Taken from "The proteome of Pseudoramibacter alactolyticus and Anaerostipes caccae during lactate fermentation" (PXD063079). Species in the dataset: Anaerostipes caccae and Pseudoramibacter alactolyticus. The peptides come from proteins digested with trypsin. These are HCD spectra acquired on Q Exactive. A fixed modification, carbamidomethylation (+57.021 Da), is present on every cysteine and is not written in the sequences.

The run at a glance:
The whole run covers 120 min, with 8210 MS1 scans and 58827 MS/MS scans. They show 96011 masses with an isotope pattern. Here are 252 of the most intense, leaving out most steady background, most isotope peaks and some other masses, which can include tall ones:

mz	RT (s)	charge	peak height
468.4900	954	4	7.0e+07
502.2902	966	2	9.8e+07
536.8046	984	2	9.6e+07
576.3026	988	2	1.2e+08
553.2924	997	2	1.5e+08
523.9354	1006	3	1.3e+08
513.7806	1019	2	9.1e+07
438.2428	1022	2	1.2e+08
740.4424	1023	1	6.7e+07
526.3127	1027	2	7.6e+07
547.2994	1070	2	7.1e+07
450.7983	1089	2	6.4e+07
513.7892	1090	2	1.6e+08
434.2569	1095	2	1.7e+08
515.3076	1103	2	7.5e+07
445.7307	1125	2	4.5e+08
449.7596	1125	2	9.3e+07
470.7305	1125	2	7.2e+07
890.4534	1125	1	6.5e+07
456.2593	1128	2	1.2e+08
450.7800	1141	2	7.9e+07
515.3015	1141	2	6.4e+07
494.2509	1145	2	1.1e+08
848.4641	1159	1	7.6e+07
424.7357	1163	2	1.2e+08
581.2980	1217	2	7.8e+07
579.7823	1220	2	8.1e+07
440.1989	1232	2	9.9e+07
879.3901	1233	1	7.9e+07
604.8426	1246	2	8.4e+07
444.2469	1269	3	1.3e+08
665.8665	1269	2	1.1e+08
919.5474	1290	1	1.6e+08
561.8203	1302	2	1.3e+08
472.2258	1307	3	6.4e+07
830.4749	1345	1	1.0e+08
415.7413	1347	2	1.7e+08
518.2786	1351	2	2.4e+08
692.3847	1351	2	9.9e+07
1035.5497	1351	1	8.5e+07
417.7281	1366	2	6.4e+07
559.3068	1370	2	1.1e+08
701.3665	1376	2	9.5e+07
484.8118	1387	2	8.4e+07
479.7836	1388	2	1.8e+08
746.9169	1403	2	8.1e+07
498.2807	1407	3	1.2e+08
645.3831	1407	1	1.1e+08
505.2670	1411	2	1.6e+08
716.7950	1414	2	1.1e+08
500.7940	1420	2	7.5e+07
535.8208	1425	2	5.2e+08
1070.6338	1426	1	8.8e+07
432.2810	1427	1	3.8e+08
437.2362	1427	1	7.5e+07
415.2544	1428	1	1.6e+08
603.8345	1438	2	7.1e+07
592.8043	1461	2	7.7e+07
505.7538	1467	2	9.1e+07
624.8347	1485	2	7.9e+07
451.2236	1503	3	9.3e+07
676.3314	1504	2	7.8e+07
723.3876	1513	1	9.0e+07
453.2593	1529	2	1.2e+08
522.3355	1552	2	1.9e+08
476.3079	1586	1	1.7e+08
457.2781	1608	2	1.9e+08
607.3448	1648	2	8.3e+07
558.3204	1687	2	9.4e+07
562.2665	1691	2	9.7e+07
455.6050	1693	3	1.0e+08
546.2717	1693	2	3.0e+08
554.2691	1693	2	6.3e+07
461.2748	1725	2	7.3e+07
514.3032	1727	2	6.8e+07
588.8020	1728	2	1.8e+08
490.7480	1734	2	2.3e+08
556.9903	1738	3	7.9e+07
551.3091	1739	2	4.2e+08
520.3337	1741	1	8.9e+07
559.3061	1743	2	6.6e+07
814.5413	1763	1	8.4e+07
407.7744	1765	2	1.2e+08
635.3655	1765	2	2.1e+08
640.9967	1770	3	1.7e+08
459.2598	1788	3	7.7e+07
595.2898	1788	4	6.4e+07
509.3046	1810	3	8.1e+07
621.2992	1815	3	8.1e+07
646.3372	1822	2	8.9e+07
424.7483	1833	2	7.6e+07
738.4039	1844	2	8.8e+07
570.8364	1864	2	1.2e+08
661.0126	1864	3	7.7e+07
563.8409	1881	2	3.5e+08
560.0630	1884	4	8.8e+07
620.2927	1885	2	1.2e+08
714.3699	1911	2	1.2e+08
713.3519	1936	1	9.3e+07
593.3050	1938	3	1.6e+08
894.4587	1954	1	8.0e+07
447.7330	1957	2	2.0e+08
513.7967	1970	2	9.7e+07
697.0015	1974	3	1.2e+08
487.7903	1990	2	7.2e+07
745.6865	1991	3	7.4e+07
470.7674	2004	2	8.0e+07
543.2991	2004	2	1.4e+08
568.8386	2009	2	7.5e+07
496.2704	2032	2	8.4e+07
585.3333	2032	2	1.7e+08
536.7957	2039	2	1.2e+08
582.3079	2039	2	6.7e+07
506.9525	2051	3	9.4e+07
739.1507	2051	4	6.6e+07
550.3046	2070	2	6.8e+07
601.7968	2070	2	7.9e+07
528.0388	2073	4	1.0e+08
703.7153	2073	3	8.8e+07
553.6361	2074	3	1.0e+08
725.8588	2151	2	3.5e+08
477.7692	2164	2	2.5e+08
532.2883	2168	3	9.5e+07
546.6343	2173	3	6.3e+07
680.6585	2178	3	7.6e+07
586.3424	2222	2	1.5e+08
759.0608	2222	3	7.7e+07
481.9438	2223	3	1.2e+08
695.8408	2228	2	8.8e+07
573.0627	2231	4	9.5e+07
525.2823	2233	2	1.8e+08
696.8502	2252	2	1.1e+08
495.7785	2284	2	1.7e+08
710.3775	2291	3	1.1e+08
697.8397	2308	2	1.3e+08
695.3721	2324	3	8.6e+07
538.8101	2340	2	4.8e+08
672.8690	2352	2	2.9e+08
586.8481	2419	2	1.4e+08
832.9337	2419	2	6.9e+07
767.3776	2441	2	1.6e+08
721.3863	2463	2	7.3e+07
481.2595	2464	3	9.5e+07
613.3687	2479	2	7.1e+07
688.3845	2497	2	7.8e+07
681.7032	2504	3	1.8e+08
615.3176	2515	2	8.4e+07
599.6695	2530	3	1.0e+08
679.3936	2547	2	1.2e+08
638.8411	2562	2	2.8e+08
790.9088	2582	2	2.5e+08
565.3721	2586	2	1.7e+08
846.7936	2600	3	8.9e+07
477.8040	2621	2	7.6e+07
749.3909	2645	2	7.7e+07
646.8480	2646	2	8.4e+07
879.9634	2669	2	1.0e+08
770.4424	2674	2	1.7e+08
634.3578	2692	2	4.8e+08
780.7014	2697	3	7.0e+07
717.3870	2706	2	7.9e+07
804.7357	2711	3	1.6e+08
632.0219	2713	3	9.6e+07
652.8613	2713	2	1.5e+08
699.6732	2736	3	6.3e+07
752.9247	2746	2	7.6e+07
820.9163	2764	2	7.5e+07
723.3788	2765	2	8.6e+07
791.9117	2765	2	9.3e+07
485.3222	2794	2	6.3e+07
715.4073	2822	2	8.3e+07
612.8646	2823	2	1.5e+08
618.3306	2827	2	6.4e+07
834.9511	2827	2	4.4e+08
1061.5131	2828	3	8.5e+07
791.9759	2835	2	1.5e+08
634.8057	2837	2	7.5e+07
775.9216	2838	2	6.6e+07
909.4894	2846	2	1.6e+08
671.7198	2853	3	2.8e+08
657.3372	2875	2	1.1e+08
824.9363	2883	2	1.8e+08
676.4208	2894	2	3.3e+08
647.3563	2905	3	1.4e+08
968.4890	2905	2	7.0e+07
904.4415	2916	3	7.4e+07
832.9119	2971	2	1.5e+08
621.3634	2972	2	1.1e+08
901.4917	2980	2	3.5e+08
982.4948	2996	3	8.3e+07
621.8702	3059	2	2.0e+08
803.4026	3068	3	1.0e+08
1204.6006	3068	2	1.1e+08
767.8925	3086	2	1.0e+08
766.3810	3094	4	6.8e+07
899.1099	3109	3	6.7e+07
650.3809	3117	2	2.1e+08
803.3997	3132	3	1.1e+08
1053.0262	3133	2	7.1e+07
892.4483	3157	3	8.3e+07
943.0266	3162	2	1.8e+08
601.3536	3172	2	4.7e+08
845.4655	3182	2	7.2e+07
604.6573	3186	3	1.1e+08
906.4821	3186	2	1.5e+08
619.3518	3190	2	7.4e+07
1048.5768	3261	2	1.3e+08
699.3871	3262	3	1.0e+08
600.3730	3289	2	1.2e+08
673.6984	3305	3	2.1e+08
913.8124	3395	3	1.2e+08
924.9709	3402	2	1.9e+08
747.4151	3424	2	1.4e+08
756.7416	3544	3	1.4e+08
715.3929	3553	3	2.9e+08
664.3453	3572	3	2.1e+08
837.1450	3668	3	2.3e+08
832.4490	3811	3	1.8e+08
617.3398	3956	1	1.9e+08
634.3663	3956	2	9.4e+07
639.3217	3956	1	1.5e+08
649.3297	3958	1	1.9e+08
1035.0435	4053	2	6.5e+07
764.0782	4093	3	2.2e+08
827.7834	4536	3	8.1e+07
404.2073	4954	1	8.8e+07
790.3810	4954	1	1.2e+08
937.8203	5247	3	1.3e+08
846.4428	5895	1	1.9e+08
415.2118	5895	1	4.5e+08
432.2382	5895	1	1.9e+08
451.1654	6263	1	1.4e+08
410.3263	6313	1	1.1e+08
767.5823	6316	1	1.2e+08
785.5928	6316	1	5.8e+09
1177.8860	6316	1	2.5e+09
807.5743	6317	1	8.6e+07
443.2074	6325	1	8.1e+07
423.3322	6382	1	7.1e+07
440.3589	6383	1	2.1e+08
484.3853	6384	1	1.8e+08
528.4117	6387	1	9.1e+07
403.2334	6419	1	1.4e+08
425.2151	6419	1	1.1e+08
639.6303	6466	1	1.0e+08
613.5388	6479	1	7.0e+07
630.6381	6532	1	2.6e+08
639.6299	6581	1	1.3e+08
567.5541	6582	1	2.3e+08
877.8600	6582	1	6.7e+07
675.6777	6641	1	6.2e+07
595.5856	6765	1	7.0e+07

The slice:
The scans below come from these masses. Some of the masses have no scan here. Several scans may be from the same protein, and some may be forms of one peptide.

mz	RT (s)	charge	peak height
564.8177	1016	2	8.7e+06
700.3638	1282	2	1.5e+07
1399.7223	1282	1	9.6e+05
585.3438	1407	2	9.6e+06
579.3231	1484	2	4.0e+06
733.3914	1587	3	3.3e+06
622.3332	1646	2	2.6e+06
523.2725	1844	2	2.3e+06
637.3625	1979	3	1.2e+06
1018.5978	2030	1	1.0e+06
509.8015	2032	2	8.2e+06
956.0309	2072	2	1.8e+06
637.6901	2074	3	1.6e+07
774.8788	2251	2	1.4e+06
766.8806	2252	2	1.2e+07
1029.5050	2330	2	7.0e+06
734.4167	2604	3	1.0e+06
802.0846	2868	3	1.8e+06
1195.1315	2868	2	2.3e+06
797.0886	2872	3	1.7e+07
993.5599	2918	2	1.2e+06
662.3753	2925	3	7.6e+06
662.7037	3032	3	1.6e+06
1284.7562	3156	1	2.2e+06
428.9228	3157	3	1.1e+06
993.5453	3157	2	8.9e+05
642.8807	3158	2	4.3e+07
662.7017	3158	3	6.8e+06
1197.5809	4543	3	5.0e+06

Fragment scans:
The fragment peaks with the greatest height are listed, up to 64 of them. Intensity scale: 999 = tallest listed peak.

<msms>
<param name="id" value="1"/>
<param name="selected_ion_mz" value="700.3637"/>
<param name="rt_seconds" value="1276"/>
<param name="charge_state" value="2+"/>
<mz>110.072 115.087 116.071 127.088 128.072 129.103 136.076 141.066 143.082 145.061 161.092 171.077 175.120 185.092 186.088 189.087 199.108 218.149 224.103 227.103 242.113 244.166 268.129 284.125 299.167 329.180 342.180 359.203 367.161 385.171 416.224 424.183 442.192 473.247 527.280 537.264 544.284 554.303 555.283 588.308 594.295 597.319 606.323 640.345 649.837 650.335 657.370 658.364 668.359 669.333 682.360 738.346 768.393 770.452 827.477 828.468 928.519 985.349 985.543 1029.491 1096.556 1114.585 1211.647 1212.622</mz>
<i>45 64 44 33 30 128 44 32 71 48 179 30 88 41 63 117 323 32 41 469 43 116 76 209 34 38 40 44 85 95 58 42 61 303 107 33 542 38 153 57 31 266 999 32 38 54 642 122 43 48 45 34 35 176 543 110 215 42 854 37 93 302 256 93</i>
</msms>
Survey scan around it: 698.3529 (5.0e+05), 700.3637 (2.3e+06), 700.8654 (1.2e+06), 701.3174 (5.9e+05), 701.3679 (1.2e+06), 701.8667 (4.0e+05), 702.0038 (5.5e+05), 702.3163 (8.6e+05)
Candidate: TSPEGTGIIAGGPSR
Estimated confidence: secure
Source protein: Small ribosomal subunit protein uS5 (rpsE, B0MGV4, Anaerostipes caccae)
Peak labels: 161.092 = a2; 171.077 = b2-H2O; 175.120 = y1; 185.092 = internal SP; 186.088 = internal AGG; 189.087 = b2; 199.108 = internal PE-CO; 224.103 = internal GPS-H2O; 227.103 = internal PE; 242.113 = internal GPS; 268.129 = b3-H2O; 284.125 = internal PEG; 329.180 = internal GTGI; 342.180 = y3-NH3; 359.203 = y3; 385.171 = internal PEGT; 416.224 = y4; 442.192 = internal PEGTG; 473.247 = y5; 544.284 = y6; 597.319 = y13-H2O²⁺; 606.323 = y13²⁺; 640.345 = y7-NH3; 649.837 = y14²⁺; 650.335 = y14²⁺ isotope; 657.370 = y7; 770.452 = y8; 827.477 = y9; 928.519 = y10; 985.543 = y11; 1114.585 = y12; 1211.647 = y13

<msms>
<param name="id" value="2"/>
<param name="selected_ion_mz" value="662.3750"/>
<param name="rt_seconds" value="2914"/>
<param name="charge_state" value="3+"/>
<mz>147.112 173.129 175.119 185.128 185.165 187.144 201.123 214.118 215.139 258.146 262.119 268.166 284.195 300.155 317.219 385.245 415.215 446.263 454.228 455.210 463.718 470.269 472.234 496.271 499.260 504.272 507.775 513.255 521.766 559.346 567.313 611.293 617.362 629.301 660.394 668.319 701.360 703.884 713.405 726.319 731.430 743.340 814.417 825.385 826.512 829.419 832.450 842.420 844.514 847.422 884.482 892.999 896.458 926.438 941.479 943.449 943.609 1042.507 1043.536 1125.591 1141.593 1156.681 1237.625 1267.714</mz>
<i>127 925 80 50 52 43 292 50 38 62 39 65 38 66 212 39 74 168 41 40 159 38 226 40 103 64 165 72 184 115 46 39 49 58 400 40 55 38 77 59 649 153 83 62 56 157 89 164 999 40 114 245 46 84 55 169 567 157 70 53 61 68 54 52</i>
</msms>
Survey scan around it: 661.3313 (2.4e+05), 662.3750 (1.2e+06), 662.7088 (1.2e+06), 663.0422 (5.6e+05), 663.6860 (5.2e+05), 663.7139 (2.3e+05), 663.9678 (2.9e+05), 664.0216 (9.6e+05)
Candidate: SLGSNNKQNVVLATIEGLK
Estimated confidence: secure
Source protein: Small ribosomal subunit protein uS5 (rpsE, B0MGV4, Anaerostipes caccae)
Peak labels: 147.112 = y1; 173.129 = a2; 185.128 = internal LA; 187.144 = internal TI-CO; 201.123 = b2; 214.118 = internal NV; 215.139 = internal TI; 258.146 = b3; 284.195 = internal VLA; 300.155 = internal IEG; 317.219 = y3; 385.245 = internal VLAT; 415.215 = b8²⁺; 446.263 = y4; 463.718 = b9-NH3²⁺; 470.269 = internal KQNV; 472.234 = b9²⁺; 513.255 = b10-NH3²⁺; 521.766 = b10²⁺; 559.346 = y5; 660.394 = y6; 701.360 = b7; 731.430 = y7; 826.512 = y8-H2O; 829.419 = b8; 844.514 = y8; 884.482 = y17-NH3²⁺; 892.999 = y17²⁺; 926.438 = b9-NH3; 943.449 = b9; 1141.593 = b11; 1156.681 = y11; 1267.714 = y12-NH3

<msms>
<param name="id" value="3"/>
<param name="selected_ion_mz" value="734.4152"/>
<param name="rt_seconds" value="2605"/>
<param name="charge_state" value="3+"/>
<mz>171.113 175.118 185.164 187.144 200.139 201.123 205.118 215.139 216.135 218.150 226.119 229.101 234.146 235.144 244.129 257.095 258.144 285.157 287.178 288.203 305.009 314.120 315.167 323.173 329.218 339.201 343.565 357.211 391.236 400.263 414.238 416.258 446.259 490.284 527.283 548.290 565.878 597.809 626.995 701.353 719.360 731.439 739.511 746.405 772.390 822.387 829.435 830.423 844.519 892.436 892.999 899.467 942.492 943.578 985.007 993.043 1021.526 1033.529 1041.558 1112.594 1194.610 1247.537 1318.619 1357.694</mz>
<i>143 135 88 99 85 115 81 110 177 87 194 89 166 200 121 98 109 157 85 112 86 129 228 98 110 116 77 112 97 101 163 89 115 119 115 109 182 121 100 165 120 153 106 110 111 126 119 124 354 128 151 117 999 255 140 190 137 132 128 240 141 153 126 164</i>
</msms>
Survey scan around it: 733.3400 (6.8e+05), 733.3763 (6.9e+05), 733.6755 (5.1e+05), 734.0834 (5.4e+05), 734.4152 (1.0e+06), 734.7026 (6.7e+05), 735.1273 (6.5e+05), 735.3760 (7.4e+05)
Candidate: SKSLGSNNKQNVVLATIEGLK via the M+1 peak
Estimated confidence: probable
Source protein: Small ribosomal subunit protein uS5 (rpsE, B0MGV4, Anaerostipes caccae)
Peak labels: 216.135 = b2; 285.157 = b3-H2O; 357.211 = y7-H2O²⁺; 416.258 = b4; 446.259 = y4; 731.439 = y7; 844.519 = y8; 892.999 = y17²⁺; 899.467 = b9-NH3; 943.578 = y9; 993.043 = y19²⁺

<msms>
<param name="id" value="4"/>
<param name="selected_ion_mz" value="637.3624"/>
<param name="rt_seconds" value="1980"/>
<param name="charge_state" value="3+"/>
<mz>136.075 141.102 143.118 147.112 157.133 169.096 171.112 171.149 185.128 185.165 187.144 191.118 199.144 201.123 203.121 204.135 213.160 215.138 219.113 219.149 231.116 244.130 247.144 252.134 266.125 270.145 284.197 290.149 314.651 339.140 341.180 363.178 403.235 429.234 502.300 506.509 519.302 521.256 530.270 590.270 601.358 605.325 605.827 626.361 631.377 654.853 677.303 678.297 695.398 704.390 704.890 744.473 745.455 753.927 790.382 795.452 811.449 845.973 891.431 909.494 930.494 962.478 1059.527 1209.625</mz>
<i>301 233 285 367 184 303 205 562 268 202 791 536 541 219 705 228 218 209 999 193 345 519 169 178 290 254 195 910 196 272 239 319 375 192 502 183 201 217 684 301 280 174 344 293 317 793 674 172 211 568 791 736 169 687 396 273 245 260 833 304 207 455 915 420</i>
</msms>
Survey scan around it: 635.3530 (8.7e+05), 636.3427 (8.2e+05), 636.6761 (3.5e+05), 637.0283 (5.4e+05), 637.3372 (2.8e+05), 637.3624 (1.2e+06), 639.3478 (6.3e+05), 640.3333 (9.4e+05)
Candidate: FAALVVVGDKNGHVGAGLGK via the M+1 peak
Estimated confidence: secure
Source protein: Small ribosomal subunit protein uS5 (rpsE, B0MGV4, Anaerostipes caccae)
Peak labels: 147.112 = y1; 191.118 = a2; 204.135 = y2; 219.113 = b2; 284.197 = internal ALV; 290.149 = b3; 403.235 = b4; 502.300 = b5; 519.302 = y11²⁺; 601.358 = y7; 605.325 = y13²⁺; 605.827 = y13²⁺ isotope; 654.853 = b13²⁺; 695.398 = b14-H2O²⁺; 704.390 = b14²⁺; 704.890 = b14²⁺ isotope; 753.927 = y16²⁺; 795.452 = y9; 845.973 = y18²⁺; 909.494 = y10; 1209.625 = y13

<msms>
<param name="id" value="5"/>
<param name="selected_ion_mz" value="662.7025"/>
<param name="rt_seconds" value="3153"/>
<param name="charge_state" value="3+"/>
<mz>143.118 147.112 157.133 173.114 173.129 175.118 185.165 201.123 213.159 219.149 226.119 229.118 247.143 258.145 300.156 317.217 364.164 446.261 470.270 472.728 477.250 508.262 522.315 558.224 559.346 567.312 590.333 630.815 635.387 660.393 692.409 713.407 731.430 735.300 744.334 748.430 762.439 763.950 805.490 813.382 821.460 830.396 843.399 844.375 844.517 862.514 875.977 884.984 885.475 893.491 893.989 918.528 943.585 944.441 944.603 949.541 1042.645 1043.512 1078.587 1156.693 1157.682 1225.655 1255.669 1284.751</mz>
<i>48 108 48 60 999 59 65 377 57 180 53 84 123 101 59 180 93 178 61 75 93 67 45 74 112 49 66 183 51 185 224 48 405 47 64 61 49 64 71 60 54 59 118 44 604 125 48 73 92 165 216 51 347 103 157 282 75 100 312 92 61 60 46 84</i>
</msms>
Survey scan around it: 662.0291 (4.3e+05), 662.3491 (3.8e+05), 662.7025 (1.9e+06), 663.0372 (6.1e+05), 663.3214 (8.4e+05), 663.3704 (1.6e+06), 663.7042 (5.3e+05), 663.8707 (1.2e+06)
Against scan 2, this peptide measures about 0.98 Da heavier. Recurring here: that scan's y1, y3, y4, y5, y6, y7, y8 and y11. Moved by the same mass, divided by the ion's charge: scan 2's b8 to 830.396, b9 to 944.441, b9²⁺ to 472.728, y17²⁺ to 893.491.
Candidate: SLGSN[Deamidated]NKQNVVLATIEGLK
Estimated confidence: probable
Alternatives: SLGSNN[Deamidated]KQNVVLATIEGLK (outside chance)
Source protein: Small ribosomal subunit protein uS5 (rpsE, B0MGV4, Anaerostipes caccae)
Peak labels (first sequence): 147.112 = y1; 173.129 = a2; 185.165 = internal VL-CO; 201.123 = b2; 213.159 = internal VL; 258.145 = b3; 300.156 = internal IEG; 317.217 = y3; 446.261 = y4; 470.270 = internal KQNV; 472.728 = b9²⁺; 559.346 = y5; 660.393 = y6; 731.430 = y7; 763.950 = y14²⁺; 813.382 = b8-NH3; 821.460 = y15²⁺; 830.396 = b8; 844.517 = y8; 884.984 = y17-NH3²⁺; 893.491 = y17²⁺; 893.989 = y17²⁺ isotope; 943.585 = y9; 944.441 = b9; 1042.645 = y10; 1043.512 = b10; 1156.693 = y11; 1255.669 = b12; 1284.751 = y12

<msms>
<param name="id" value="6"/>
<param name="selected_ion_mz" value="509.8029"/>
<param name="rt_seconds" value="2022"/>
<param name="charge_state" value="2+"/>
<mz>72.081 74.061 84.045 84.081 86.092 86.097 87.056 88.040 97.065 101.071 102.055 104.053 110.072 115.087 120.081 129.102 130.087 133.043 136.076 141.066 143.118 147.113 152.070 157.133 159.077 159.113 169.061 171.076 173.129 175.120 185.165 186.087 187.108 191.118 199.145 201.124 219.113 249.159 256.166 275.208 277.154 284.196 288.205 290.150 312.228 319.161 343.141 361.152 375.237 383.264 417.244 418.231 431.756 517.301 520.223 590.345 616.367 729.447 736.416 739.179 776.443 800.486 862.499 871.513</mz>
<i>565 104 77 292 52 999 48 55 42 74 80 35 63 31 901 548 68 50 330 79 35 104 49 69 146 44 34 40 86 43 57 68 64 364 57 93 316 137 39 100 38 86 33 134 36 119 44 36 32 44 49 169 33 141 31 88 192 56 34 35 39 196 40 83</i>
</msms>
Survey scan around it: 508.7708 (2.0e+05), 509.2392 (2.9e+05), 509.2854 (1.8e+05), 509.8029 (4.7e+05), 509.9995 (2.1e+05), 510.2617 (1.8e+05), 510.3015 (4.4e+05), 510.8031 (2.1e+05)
Candidate: FAALVVVGDK
Estimated confidence: secure
Source protein: Small ribosomal subunit protein uS5 (rpsE, B0MGV4, Anaerostipes caccae)
Peak labels: 72.081 = imm. V; 84.081 = imm. K-NH3; 86.097 = imm. L/I; 88.040 = imm. D; 120.081 = imm. F; 129.102 = y1-H2O; 130.087 = y1-NH3; 147.113 = y1; 191.118 = a2; 199.145 = internal VV; 219.113 = b2; 256.166 = internal AAL; 284.196 = internal ALV; 290.150 = b3; 312.228 = internal LVV; 319.161 = y3; 383.264 = internal ALVV; 418.231 = y4; 517.301 = y5; 616.367 = y6; 729.447 = y7; 800.486 = y8; 871.513 = y9

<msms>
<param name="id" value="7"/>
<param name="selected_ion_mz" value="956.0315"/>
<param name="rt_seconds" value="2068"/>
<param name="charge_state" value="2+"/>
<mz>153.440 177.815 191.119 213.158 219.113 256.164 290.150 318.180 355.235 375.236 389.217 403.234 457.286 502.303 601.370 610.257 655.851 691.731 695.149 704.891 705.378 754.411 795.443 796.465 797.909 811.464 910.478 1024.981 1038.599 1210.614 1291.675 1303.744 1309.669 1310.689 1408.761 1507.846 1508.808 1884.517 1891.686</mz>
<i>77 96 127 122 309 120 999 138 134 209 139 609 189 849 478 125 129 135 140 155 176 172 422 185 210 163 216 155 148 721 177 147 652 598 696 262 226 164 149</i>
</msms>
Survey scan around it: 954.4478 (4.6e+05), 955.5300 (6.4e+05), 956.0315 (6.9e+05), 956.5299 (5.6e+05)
Candidate: FAALVVVGDKN[Deamidated]GHVGAGLGK via the M+1 peak
Estimated confidence: favoured
Source protein: Small ribosomal subunit protein uS5 (rpsE, B0MGV4, Anaerostipes caccae), if the peptide is right
Peak labels: 191.119 = a2; 213.158 = internal LV; 219.113 = b2; 256.164 = internal AAL; 290.150 = b3; 355.235 = internal AALV; 375.236 = a4; 403.234 = b4; 502.303 = b5; 601.370 = b6; 704.891 = b14²⁺; 754.411 = y16²⁺; 795.443 = y9; 910.478 = y10; 1210.614 = y13; 1291.675 = b13-H2O; 1408.761 = b14; 1507.846 = y16

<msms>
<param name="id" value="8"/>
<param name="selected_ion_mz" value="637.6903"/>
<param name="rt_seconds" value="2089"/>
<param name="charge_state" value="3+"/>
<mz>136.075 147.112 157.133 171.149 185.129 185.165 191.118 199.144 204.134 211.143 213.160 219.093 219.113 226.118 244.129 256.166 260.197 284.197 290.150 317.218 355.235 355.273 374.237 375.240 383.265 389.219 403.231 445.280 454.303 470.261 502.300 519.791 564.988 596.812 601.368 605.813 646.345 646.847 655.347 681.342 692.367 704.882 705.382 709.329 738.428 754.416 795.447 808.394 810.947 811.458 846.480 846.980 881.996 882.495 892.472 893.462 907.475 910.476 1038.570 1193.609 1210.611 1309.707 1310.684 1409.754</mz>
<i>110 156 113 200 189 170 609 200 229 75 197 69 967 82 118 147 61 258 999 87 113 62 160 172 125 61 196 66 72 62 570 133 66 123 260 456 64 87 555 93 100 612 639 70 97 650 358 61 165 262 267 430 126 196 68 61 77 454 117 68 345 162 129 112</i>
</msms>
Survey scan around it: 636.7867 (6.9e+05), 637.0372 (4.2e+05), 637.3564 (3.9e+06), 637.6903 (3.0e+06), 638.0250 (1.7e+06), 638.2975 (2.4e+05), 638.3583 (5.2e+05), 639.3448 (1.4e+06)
Candidate: FAALVVVGDKN[Deamidated]GHVGAGLGK via the M+1 peak
Estimated confidence: probable
Source protein: Small ribosomal subunit protein uS5 (rpsE, B0MGV4, Anaerostipes caccae)
Peak labels: 147.112 = y1; 157.133 = internal AL-CO; 171.149 = internal VV-CO; 185.129 = internal AL; 185.165 = internal LV-CO; 191.118 = a2; 199.144 = internal VV; 204.134 = y2; 213.160 = internal LV; 219.113 = b2; 244.129 = internal DK; 256.166 = internal AAL; 284.197 = internal ALV; 290.150 = b3; 317.218 = y3; 355.235 = internal AALV; 374.237 = y4; 375.240 = a4; 383.265 = internal ALVV; 403.231 = b4; 445.280 = y5; 502.300 = b5; 519.791 = y11²⁺; 596.812 = y13-H2O²⁺; 601.368 = b6; 605.813 = y13²⁺; 646.345 = b13-H2O²⁺; 646.847 = b13-H2O²⁺ isotope; 655.347 = b13²⁺; 704.882 = b14²⁺; 705.382 = b14²⁺ isotope; 738.428 = y8; 754.416 = y16²⁺; 795.447 = y9; 810.947 = y17²⁺; 846.480 = y18²⁺; 846.980 = y18²⁺ isotope; 881.996 = y19²⁺; 882.495 = y19²⁺ isotope; 910.476 = y10; 1038.570 = y11; 1193.609 = y13-NH3; 1210.611 = y13; 1309.707 = b13

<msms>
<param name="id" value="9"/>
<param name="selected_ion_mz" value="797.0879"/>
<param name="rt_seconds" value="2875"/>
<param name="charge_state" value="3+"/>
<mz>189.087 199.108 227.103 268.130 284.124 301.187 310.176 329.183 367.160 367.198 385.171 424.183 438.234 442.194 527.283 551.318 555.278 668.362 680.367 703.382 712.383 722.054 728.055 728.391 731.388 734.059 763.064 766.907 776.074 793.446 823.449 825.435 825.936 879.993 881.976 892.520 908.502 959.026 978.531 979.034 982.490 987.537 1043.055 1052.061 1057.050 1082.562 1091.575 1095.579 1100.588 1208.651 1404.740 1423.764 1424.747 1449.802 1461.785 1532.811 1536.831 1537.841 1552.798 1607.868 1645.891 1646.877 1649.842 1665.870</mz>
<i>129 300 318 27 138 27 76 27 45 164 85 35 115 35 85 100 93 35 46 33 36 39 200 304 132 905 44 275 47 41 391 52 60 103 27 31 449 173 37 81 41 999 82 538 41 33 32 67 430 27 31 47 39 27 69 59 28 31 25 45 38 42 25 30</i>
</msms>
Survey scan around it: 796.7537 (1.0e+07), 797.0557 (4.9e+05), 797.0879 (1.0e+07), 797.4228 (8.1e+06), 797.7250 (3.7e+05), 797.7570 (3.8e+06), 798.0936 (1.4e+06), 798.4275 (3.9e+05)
Candidate: TSPEGTGIIAGGPSRDVLELAGYK via the M+1 peak
Estimated confidence: secure
Source protein: Small ribosomal subunit protein uS5 (rpsE, B0MGV4, Anaerostipes caccae)
Peak labels: 189.087 = b2; 199.108 = internal PE-CO; 227.103 = internal PE; 268.130 = b3-H2O; 284.124 = internal PEG; 310.176 = y2; 329.183 = internal GTGI; 367.198 = y3; 385.171 = internal PEGT; 438.234 = y4; 442.194 = internal PEGTG; 551.318 = y5; 555.278 = internal PEGTGI; 680.367 = y6; 731.388 = y14²⁺; 734.059 = y22³⁺; 763.064 = y23³⁺; 766.907 = y15²⁺; 793.446 = y7; 823.449 = y16²⁺; 879.993 = y17²⁺; 892.520 = y8; 908.502 = y18²⁺; 959.026 = y19²⁺; 978.531 = y20-H2O²⁺; 979.034 = y20-H2O²⁺ isotope; 987.537 = y20²⁺; 1043.055 = y21-H2O²⁺; 1052.061 = y21²⁺; 1091.575 = y22-H2O²⁺; 1100.588 = y22²⁺; 1404.740 = y13; 1532.811 = y15; 1645.891 = y16

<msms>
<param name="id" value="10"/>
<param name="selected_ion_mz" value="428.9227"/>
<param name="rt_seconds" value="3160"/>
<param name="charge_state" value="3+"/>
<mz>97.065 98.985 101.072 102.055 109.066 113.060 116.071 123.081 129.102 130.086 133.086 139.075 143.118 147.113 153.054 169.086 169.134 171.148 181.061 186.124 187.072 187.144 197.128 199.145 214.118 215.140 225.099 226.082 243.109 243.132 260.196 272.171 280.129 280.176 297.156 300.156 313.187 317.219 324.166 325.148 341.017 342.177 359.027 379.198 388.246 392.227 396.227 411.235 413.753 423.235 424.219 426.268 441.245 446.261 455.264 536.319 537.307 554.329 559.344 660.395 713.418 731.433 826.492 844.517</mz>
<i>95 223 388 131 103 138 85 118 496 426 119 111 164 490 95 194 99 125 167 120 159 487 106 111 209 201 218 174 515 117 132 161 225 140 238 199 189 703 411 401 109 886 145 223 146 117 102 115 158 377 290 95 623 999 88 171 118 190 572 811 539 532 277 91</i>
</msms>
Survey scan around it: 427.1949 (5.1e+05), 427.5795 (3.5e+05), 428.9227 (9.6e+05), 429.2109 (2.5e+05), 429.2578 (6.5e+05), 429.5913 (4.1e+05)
Against scan 2, this peptide measures about 700.36 Da lighter. The peaks in common include scan 2's y1, y3, y4, y5, y6, y7 and y8. Moved by the same mass: scan 2's b11 to 441.245 (b4 here).
Candidate: QNVVLATIEGLK
Estimated confidence: secure
Source protein: Small ribosomal subunit protein uS5 (rpsE, B0MGV4, Anaerostipes caccae)
Peak labels: 101.072 = a1; 102.055 = imm. E; 129.102 = y1-H2O; 130.086 = y1-NH3; 147.113 = y1; 171.148 = internal VV-CO; 186.124 = internal NV-CO; 187.072 = internal EG; 187.144 = internal TI-CO; 197.128 = internal TI-H2O; 199.145 = internal VV; 214.118 = internal NV; 215.140 = internal TI; 225.099 = b2-H2O; 226.082 = b2-NH3; 243.109 = b2; 243.132 = internal IE; 260.196 = y2; 280.176 = y5²⁺; 300.156 = internal IEG; 313.187 = internal NVV; 317.219 = y3; 324.166 = b3-H2O; 325.148 = b3-NH3; 342.177 = b3; 413.753 = y8-H2O²⁺; 423.235 = b4-H2O; 424.219 = b4-NH3; 426.268 = internal NVVL; 441.245 = b4; 446.261 = y4; 536.319 = b5-H2O; 537.307 = b5-NH3; 554.329 = b5; 559.344 = y5; 660.395 = y6; 713.418 = y7-H2O; 731.433 = y7; 844.517 = y8

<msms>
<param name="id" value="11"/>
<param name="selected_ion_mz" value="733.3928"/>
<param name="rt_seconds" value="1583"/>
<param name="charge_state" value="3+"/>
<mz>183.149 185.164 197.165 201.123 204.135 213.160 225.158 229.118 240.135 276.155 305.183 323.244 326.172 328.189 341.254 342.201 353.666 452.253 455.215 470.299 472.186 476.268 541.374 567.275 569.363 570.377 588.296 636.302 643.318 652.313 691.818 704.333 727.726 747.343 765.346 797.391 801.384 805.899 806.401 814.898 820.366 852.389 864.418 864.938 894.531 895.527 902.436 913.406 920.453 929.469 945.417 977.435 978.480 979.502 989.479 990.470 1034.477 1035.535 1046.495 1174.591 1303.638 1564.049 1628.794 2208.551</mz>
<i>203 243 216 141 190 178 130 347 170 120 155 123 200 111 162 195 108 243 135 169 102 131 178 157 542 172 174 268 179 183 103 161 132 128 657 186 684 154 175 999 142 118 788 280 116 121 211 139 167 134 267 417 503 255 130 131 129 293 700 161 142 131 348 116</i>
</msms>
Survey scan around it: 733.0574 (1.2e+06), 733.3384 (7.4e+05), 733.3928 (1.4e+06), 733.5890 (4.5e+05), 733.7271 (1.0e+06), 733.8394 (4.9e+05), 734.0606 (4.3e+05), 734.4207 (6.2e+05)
Candidate: KLVEVPIDEKGSTPHDFTGK via the M+1 peak
Estimated confidence: secure
Source protein: Small ribosomal subunit protein uS5 (rpsE, B0MGV4, Anaerostipes caccae)
Peak labels: 185.164 = internal LV-CO; 201.123 = internal VE-CO; 204.135 = y2; 213.160 = internal LV; 225.158 = b2-NH3; 229.118 = internal VE; 305.183 = y3; 323.244 = b3-H2O; 326.172 = internal EVP; 328.189 = internal VEV; 341.254 = b3; 342.201 = internal LVE; 452.253 = y4; 455.215 = internal PIDE; 470.299 = b4; 541.374 = a5; 567.275 = y5; 569.363 = b5; 643.318 = y12-H2O²⁺; 652.313 = y12²⁺; 704.333 = y6; 801.384 = y7; 805.899 = y15-H2O²⁺; 806.401 = y15-NH3²⁺; 814.898 = y15²⁺; 864.418 = y16²⁺; 864.938 = b16-NH3²⁺; 894.531 = b8; 895.527 = b8 isotope; 902.436 = y8; 920.453 = y17-NH3²⁺; 978.480 = y18²⁺; 989.479 = y9; 1046.495 = y10; 1174.591 = y11; 1303.638 = y12; 1628.794 = y15

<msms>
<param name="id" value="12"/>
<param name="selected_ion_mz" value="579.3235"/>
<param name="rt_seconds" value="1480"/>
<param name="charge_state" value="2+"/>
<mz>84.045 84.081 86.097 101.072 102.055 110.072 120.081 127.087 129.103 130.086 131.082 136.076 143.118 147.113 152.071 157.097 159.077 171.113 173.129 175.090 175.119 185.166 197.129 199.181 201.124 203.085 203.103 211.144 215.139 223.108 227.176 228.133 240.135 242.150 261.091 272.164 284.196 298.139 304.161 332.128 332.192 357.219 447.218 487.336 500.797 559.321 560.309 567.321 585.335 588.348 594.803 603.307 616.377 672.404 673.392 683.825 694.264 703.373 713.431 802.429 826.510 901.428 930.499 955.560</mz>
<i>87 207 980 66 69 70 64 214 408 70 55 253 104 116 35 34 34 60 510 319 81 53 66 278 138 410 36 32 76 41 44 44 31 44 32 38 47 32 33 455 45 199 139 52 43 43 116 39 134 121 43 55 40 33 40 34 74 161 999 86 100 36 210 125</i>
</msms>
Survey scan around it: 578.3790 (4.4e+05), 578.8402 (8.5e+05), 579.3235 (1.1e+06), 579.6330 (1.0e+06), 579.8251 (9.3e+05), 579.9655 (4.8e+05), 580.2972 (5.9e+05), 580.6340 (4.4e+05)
Candidate: AMEIPEAIRK
Estimated confidence: secure
Source protein: Small ribosomal subunit protein uS5 (rpsE, B0MGV4, Anaerostipes caccae)
Peak labels: 84.045 = imm. E-H2O; 84.081 = imm. K-NH3; 86.097 = imm. L/I; 102.055 = imm. E; 129.103 = y1-H2O; 130.086 = y1-NH3; 147.113 = y1; 175.090 = a2; 203.085 = b2; 211.144 = internal IP; 261.091 = internal ME; 298.139 = internal PEA; 332.128 = b3; 357.219 = y6²⁺; 487.336 = y4; 616.377 = y5; 713.431 = y6; 826.510 = y7; 955.560 = y8

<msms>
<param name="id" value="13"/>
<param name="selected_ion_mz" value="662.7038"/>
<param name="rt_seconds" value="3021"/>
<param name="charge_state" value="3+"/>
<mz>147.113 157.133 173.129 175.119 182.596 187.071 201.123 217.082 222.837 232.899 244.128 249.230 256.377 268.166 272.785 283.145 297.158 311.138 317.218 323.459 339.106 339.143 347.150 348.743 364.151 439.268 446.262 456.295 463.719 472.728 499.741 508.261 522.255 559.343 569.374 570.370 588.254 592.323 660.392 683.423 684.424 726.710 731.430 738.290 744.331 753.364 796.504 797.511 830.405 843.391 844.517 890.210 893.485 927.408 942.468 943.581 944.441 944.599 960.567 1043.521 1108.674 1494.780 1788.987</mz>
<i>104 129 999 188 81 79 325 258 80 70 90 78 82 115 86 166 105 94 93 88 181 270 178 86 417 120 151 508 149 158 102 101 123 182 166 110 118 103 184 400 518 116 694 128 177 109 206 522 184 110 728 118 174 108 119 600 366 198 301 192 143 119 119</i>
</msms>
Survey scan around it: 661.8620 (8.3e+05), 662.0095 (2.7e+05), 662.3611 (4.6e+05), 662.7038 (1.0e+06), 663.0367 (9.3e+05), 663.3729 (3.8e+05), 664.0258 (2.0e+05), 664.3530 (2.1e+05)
Candidate: SLGSNN[Deamidated]KQNVVLATIEGLK
Estimated confidence: uncertain
Alternatives: SLGSN[Deamidated]NKQNVVLATIEGLK (uncertain); SLGSNNKQ[Deamidated]NVVLATIEGLK (outside chance)
Source protein: Small ribosomal subunit protein uS5 (rpsE, B0MGV4, Anaerostipes caccae)
Peak labels (first sequence): 147.113 = y1; 173.129 = a2; 187.071 = internal EG; 201.123 = b2; 244.128 = internal N[Deamidated]K; 317.218 = y3; 446.262 = y4; 463.719 = b9-H2O²⁺; 472.728 = b9²⁺; 522.255 = b10²⁺; 559.343 = y5; 660.392 = y6; 731.430 = y7; 830.405 = b8; 844.517 = y8; 893.485 = y17²⁺; 927.408 = b9-NH3; 943.581 = y9; 944.441 = b9; 1043.521 = b10

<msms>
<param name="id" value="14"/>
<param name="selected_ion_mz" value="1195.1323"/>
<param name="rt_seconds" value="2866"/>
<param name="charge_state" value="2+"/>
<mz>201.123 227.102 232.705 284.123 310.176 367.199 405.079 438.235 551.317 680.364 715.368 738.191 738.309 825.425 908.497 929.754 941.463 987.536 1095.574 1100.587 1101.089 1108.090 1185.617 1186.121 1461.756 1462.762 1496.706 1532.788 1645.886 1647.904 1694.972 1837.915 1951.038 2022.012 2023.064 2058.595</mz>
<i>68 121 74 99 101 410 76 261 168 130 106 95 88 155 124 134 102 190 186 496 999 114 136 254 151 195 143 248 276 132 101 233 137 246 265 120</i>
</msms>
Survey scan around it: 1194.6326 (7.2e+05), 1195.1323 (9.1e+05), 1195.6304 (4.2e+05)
Candidate: TSPEGTGIIAGGPSRDVLELAGYK via the M+1 peak
Estimated confidence: secure
Source protein: Small ribosomal subunit protein uS5 (rpsE, B0MGV4, Anaerostipes caccae)
Peak labels: 227.102 = internal PE; 284.123 = internal PEG; 310.176 = y2; 367.199 = y3; 438.235 = y4; 551.317 = y5; 680.364 = y6; 908.497 = y18²⁺; 987.536 = y20²⁺; 1100.587 = y22²⁺; 1101.089 = y22²⁺ isotope; 1185.617 = prec-H2O²⁺; 1186.121 = prec-NH3²⁺; 1461.756 = y14; 1462.762 = y14 isotope; 1496.706 = b16; 1532.788 = y15; 1645.886 = y16; 1837.915 = b19; 1951.038 = b20; 2022.012 = b21

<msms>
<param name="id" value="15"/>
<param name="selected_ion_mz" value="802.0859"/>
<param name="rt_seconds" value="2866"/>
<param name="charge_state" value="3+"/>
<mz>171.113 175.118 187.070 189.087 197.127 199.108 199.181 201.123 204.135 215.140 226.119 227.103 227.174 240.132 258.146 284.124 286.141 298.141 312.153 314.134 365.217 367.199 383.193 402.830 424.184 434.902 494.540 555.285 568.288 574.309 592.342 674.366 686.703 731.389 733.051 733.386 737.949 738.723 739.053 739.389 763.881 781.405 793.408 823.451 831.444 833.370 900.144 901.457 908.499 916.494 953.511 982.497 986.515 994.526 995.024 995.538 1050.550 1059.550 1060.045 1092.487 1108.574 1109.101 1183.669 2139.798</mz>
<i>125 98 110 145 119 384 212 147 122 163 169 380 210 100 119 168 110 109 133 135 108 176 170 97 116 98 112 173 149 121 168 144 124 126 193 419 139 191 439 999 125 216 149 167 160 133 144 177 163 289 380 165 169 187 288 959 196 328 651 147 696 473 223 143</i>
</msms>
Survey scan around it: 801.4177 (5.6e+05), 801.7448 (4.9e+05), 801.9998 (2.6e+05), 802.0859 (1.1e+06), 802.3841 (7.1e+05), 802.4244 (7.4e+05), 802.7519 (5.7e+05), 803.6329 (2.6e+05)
Candidate: no reliable match

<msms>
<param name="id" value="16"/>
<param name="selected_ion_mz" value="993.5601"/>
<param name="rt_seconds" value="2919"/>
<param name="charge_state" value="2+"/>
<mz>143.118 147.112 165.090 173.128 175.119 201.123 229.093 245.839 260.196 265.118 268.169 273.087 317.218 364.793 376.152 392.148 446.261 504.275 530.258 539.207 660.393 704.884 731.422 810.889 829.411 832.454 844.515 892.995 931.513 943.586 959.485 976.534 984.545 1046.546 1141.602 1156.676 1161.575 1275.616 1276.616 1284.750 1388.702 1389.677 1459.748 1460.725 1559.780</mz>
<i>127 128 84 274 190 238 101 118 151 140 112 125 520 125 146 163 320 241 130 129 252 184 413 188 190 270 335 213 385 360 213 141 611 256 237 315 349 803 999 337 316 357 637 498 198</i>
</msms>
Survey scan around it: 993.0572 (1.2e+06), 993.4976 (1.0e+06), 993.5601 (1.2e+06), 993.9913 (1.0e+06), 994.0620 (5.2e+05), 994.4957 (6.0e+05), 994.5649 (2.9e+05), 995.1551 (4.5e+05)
Candidate: SLGSNNKQNVVLATIEGLK via the M+1 peak
Estimated confidence: secure
Source protein: Small ribosomal subunit protein uS5 (rpsE, B0MGV4, Anaerostipes caccae)
Peak labels: 147.112 = y1; 173.128 = a2; 201.123 = b2; 229.093 = internal NN; 260.196 = y2; 317.218 = y3; 446.261 = y4; 660.393 = y6; 704.884 = b14-H2O²⁺; 731.422 = y7; 829.411 = b8; 844.515 = y8; 892.995 = y17²⁺; 943.586 = y9; 984.545 = prec-NH3²⁺; 1141.602 = b11; 1156.676 = y11; 1284.750 = y12

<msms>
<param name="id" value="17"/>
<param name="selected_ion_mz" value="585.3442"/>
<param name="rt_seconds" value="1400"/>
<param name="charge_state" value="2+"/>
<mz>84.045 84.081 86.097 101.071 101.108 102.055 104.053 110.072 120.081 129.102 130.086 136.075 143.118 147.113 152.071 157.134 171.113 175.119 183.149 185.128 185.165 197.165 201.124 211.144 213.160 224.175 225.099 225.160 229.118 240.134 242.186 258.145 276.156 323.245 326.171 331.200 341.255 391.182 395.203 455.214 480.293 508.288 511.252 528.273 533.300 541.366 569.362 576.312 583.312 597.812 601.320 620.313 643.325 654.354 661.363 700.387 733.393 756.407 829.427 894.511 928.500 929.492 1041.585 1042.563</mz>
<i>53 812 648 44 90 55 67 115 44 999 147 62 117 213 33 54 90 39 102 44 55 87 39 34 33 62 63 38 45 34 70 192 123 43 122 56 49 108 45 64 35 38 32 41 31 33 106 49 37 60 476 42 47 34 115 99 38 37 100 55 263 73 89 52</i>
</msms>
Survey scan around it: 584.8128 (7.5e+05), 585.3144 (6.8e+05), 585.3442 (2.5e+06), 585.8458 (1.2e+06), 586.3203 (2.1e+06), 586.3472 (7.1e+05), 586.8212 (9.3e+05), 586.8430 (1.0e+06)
Candidate: KLVEVPIDEK
Estimated confidence: secure
Source protein: Small ribosomal subunit protein uS5 (rpsE, B0MGV4, Anaerostipes caccae)
Peak labels: 84.045 = imm. E-H2O; 84.081 = imm. K-NH3; 86.097 = imm. L/I; 101.108 = a1; 102.055 = imm. E; 129.102 = y1-H2O; 130.086 = y1-NH3; 147.113 = y1; 183.149 = internal PI-CO; 185.165 = internal LV-CO; 201.124 = internal VE-CO; 211.144 = internal PI; 213.160 = internal LV; 224.175 = b2-H2O; 225.160 = b2-NH3; 229.118 = internal VE; 242.186 = b2; 258.145 = y2-H2O; 276.156 = y2; 323.245 = b3-H2O; 326.171 = internal EVP; 341.255 = b3; 391.182 = y3; 455.214 = internal PIDE; 569.362 = b5; 583.312 = y5-H2O; 601.320 = y5; 700.387 = y6; 829.427 = y7; 928.500 = y8; 1041.585 = y9

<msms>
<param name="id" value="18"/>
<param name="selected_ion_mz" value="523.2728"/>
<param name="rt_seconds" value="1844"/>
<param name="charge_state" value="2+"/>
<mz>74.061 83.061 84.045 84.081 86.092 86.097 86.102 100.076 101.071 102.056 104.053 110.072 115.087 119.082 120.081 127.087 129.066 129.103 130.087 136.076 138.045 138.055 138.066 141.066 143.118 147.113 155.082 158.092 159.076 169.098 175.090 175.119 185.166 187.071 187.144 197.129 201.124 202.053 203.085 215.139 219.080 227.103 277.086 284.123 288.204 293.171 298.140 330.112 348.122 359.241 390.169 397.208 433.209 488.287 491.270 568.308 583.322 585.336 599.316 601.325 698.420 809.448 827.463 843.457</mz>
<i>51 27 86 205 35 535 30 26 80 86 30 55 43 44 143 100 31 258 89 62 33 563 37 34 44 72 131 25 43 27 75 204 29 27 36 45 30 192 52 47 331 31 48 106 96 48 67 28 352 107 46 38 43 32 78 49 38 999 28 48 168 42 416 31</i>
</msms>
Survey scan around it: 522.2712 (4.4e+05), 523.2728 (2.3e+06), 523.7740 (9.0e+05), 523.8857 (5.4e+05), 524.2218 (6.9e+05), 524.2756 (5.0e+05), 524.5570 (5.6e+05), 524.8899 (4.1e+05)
Candidate: AM[Oxidation]EIPEAIR
Estimated confidence: secure
Source protein: Small ribosomal subunit protein uS5 (rpsE, B0MGV4, Anaerostipes caccae)
Peak labels: 84.045 = imm. E-H2O; 86.097 = imm. L/I; 102.056 = imm. E; 104.053 = imm. M; 155.082 = b2-CH4SO; 158.092 = y1-NH3; 175.119 = y1; 219.080 = b2; 227.103 = internal PE; 277.086 = internal M[Oxidation]E; 284.123 = b3-CH4SO; 288.204 = y2; 293.171 = y5²⁺; 298.140 = internal PEA; 330.112 = b3-H2O; 348.122 = b3; 359.241 = y3; 390.169 = internal M[Oxidation]EI; 397.208 = b4-CH4SO; 488.287 = y4; 491.270 = prec-CH4SO²⁺; 568.308 = y5-NH3; 585.336 = y5; 698.420 = y6; 809.448 = y7-H2O; 827.463 = y7

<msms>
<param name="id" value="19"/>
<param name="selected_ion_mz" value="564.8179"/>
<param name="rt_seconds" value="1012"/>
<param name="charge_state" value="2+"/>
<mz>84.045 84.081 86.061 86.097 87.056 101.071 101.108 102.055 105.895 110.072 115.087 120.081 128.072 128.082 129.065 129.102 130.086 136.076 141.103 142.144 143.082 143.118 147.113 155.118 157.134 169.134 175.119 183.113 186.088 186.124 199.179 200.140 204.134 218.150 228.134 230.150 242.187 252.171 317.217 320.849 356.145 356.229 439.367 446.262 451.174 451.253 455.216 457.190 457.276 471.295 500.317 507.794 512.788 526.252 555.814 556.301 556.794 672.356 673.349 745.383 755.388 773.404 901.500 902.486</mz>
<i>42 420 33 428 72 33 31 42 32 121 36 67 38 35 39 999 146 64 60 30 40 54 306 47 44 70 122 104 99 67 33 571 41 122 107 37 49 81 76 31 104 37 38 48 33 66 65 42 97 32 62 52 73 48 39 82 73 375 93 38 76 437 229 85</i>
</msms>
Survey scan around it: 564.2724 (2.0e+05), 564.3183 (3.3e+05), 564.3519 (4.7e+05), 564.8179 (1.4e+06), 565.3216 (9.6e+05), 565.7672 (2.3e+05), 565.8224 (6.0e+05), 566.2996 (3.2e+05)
Candidate: NLKTPEEVAK
Estimated confidence: secure
Source protein: Small ribosomal subunit protein uS5 (rpsE, B0MGV4, Anaerostipes caccae)
Peak labels: 84.045 = imm. E-H2O; 84.081 = imm. K-NH3; 86.097 = imm. L/I; 87.056 = a1; 101.108 = imm. K; 102.055 = imm. E; 129.102 = y1-H2O; 130.086 = y1-NH3; 147.113 = y1; 200.140 = a2; 218.150 = y2; 228.134 = b2; 230.150 = internal KT; 242.187 = internal LK; 317.217 = y3; 356.145 = internal PEE; 356.229 = b3; 446.262 = y4; 451.253 = y8²⁺; 455.216 = internal PEEV; 457.190 = internal TPEE; 457.276 = b4; 507.794 = y9²⁺; 526.252 = internal PEEVA; 555.814 = prec-H2O²⁺; 556.301 = prec-NH3²⁺; 672.356 = y6; 755.388 = y7-H2O; 773.404 = y7; 901.500 = y8

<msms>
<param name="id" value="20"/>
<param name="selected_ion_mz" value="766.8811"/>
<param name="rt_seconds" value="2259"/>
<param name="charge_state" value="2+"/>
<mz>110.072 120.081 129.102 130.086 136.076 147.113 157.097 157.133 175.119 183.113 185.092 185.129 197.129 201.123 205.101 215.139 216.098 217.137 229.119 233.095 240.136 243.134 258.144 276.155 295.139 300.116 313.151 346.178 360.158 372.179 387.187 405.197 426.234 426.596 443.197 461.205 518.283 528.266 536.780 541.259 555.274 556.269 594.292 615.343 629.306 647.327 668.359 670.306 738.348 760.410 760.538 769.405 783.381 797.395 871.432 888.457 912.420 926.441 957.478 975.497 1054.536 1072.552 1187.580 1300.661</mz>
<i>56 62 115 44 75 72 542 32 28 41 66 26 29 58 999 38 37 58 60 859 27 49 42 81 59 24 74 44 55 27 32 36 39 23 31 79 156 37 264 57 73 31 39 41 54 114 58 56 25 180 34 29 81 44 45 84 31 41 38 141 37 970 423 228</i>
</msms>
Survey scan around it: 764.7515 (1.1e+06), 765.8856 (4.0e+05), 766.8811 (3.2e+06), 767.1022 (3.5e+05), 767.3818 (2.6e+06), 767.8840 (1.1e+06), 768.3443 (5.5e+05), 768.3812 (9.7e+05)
Candidate: TMIDPSQLELEEK
Estimated confidence: secure
Source protein: Small ribosomal subunit protein uS5 (rpsE, B0MGV4, Anaerostipes caccae)
Peak labels: 129.102 = y1-H2O; 130.086 = y1-NH3; 147.113 = y1; 157.097 = internal PS-CO; 185.092 = internal PS; 201.123 = internal ID-CO; 205.101 = a2; 215.139 = internal LE-CO; 216.098 = internal SQ; 229.119 = internal ID; 233.095 = b2; 243.134 = internal LE; 258.144 = y2-H2O; 276.155 = y2; 295.139 = internal PSQ-H2O; 313.151 = internal PSQ; 346.178 = b3; 360.158 = internal MID; 372.179 = internal ELE; 387.187 = y3-H2O; 405.197 = y3; 426.234 = internal PSQL; 443.197 = b4-H2O; 461.205 = b4; 518.283 = y4; 528.266 = y9-NH3²⁺; 536.780 = y9²⁺; 555.274 = internal PSQLE; 594.292 = y10²⁺; 629.306 = y5-H2O; 647.327 = y5; 668.359 = internal PSQLEL; 760.410 = y6; 871.432 = y7-NH3; 888.457 = y7; 957.478 = y8-H2O; 975.497 = y8; 1054.536 = y9-H2O; 1072.552 = y9; 1187.580 = y10; 1300.661 = y11

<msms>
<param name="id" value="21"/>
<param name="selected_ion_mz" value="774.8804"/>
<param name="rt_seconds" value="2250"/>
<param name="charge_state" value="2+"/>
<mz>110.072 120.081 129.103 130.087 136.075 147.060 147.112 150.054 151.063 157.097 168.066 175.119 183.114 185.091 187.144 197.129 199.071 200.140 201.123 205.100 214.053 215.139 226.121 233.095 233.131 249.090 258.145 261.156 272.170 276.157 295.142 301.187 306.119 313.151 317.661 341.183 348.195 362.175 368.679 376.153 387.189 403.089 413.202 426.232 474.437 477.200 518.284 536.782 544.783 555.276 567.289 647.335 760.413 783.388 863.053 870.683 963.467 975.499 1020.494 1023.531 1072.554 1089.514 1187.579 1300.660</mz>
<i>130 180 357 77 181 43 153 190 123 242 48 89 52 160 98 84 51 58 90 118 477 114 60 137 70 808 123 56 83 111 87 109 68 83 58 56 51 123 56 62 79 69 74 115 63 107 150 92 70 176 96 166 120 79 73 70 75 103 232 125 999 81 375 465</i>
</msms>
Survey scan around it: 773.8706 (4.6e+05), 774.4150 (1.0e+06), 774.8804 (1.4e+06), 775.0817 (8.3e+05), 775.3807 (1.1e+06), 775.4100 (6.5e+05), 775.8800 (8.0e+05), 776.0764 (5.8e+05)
Against scan 20, this peptide measures about 16.00 Da heavier. The peaks in common include that scan's y4, y5, y6, y8, y9, y9²⁺, y10 and y11. Moved by the same mass: scan 20's b2 to 249.090, b3 to 362.175, b4 to 477.200.
Candidate: TM[Oxidation]IDPSQLELEEK
Estimated confidence: secure
Source protein: Small ribosomal subunit protein uS5 (rpsE, B0MGV4, Anaerostipes caccae)
Peak labels: 129.103 = y1-H2O; 130.087 = y1-NH3; 147.112 = y1; 185.091 = b2-CH4SO; 249.090 = b2; 258.145 = y2-H2O; 276.157 = y2; 295.142 = internal PSQ-H2O; 313.151 = internal PSQ; 362.175 = b3; 376.153 = internal M[Oxidation]ID; 387.189 = y3-H2O; 413.202 = b4-CH4SO; 426.232 = internal PSQL; 477.200 = b4; 518.284 = y4; 536.782 = y9²⁺; 555.276 = internal PSQLE; 647.335 = y5; 760.413 = y6; 975.499 = y8; 1072.554 = y9; 1187.579 = y10; 1300.660 = y11

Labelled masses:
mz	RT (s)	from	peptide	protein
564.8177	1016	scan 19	NLKTPEEVAK	rpsE
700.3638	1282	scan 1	TSPEGTGIIAGGPSR	rpsE
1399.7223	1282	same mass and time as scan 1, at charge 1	TSPEGTGIIAGGPSR	rpsE
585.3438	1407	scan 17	KLVEVPIDEK	rpsE
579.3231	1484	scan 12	AMEIPEAIRK	rpsE
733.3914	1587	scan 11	KLVEVPIDEKGSTPHDFTGK via the M+1 peak	rpsE
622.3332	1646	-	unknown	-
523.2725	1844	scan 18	AM[Oxidation]EIPEAIR	rpsE
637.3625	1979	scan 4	FAALVVVGDKNGHVGAGLGK via the M+1 peak	rpsE
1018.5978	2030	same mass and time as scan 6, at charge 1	FAALVVVGDK	rpsE
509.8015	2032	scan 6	FAALVVVGDK	rpsE
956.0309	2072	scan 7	FAALVVVGDKN[Deamidated]GHVGAGLGK via the M+1 peak (uncertain)	rpsE, if the peptide is right
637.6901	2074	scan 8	FAALVVVGDKN[Deamidated]GHVGAGLGK via the M+1 peak	rpsE
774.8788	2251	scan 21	TM[Oxidation]IDPSQLELEEK	rpsE
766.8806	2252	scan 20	TMIDPSQLELEEK	rpsE
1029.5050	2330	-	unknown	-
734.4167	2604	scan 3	SKSLGSNNKQNVVLATIEGLK via the M+1 peak	rpsE
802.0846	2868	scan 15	unknown	-
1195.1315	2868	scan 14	TSPEGTGIIAGGPSRDVLELAGYK via the M+1 peak	rpsE
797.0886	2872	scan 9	TSPEGTGIIAGGPSRDVLELAGYK via the M+1 peak	rpsE
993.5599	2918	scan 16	SLGSNNKQNVVLATIEGLK via the M+1 peak	rpsE
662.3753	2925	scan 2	SLGSNNKQNVVLATIEGLK	rpsE
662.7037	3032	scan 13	SLGSNN[Deamidated]KQNVVLATIEGLK (site uncertain)	rpsE
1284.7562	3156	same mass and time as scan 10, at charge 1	QNVVLATIEGLK	rpsE
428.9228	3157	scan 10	QNVVLATIEGLK	rpsE
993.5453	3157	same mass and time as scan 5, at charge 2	SLGSN[Deamidated]NKQNVVLATIEGLK (site uncertain)	rpsE
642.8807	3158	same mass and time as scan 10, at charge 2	QNVVLATIEGLK	rpsE
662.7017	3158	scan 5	SLGSN[Deamidated]NKQNVVLATIEGLK (site uncertain)	rpsE
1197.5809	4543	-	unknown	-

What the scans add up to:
- Scans 1, 2, 3, 4, 5, 6, 8, 9, 10, 11, 12, 13, 14, 16, 17, 18, 19, 20 and 21: 13 peptides of Small ribosomal subunit protein uS5 (rpsE, B0MGV4, Anaerostipes caccae). These scans cover residues 4-16, 35-64, 72-91, 101-124 and 128-158 of its 169 residues. Scan 7 may belong here too.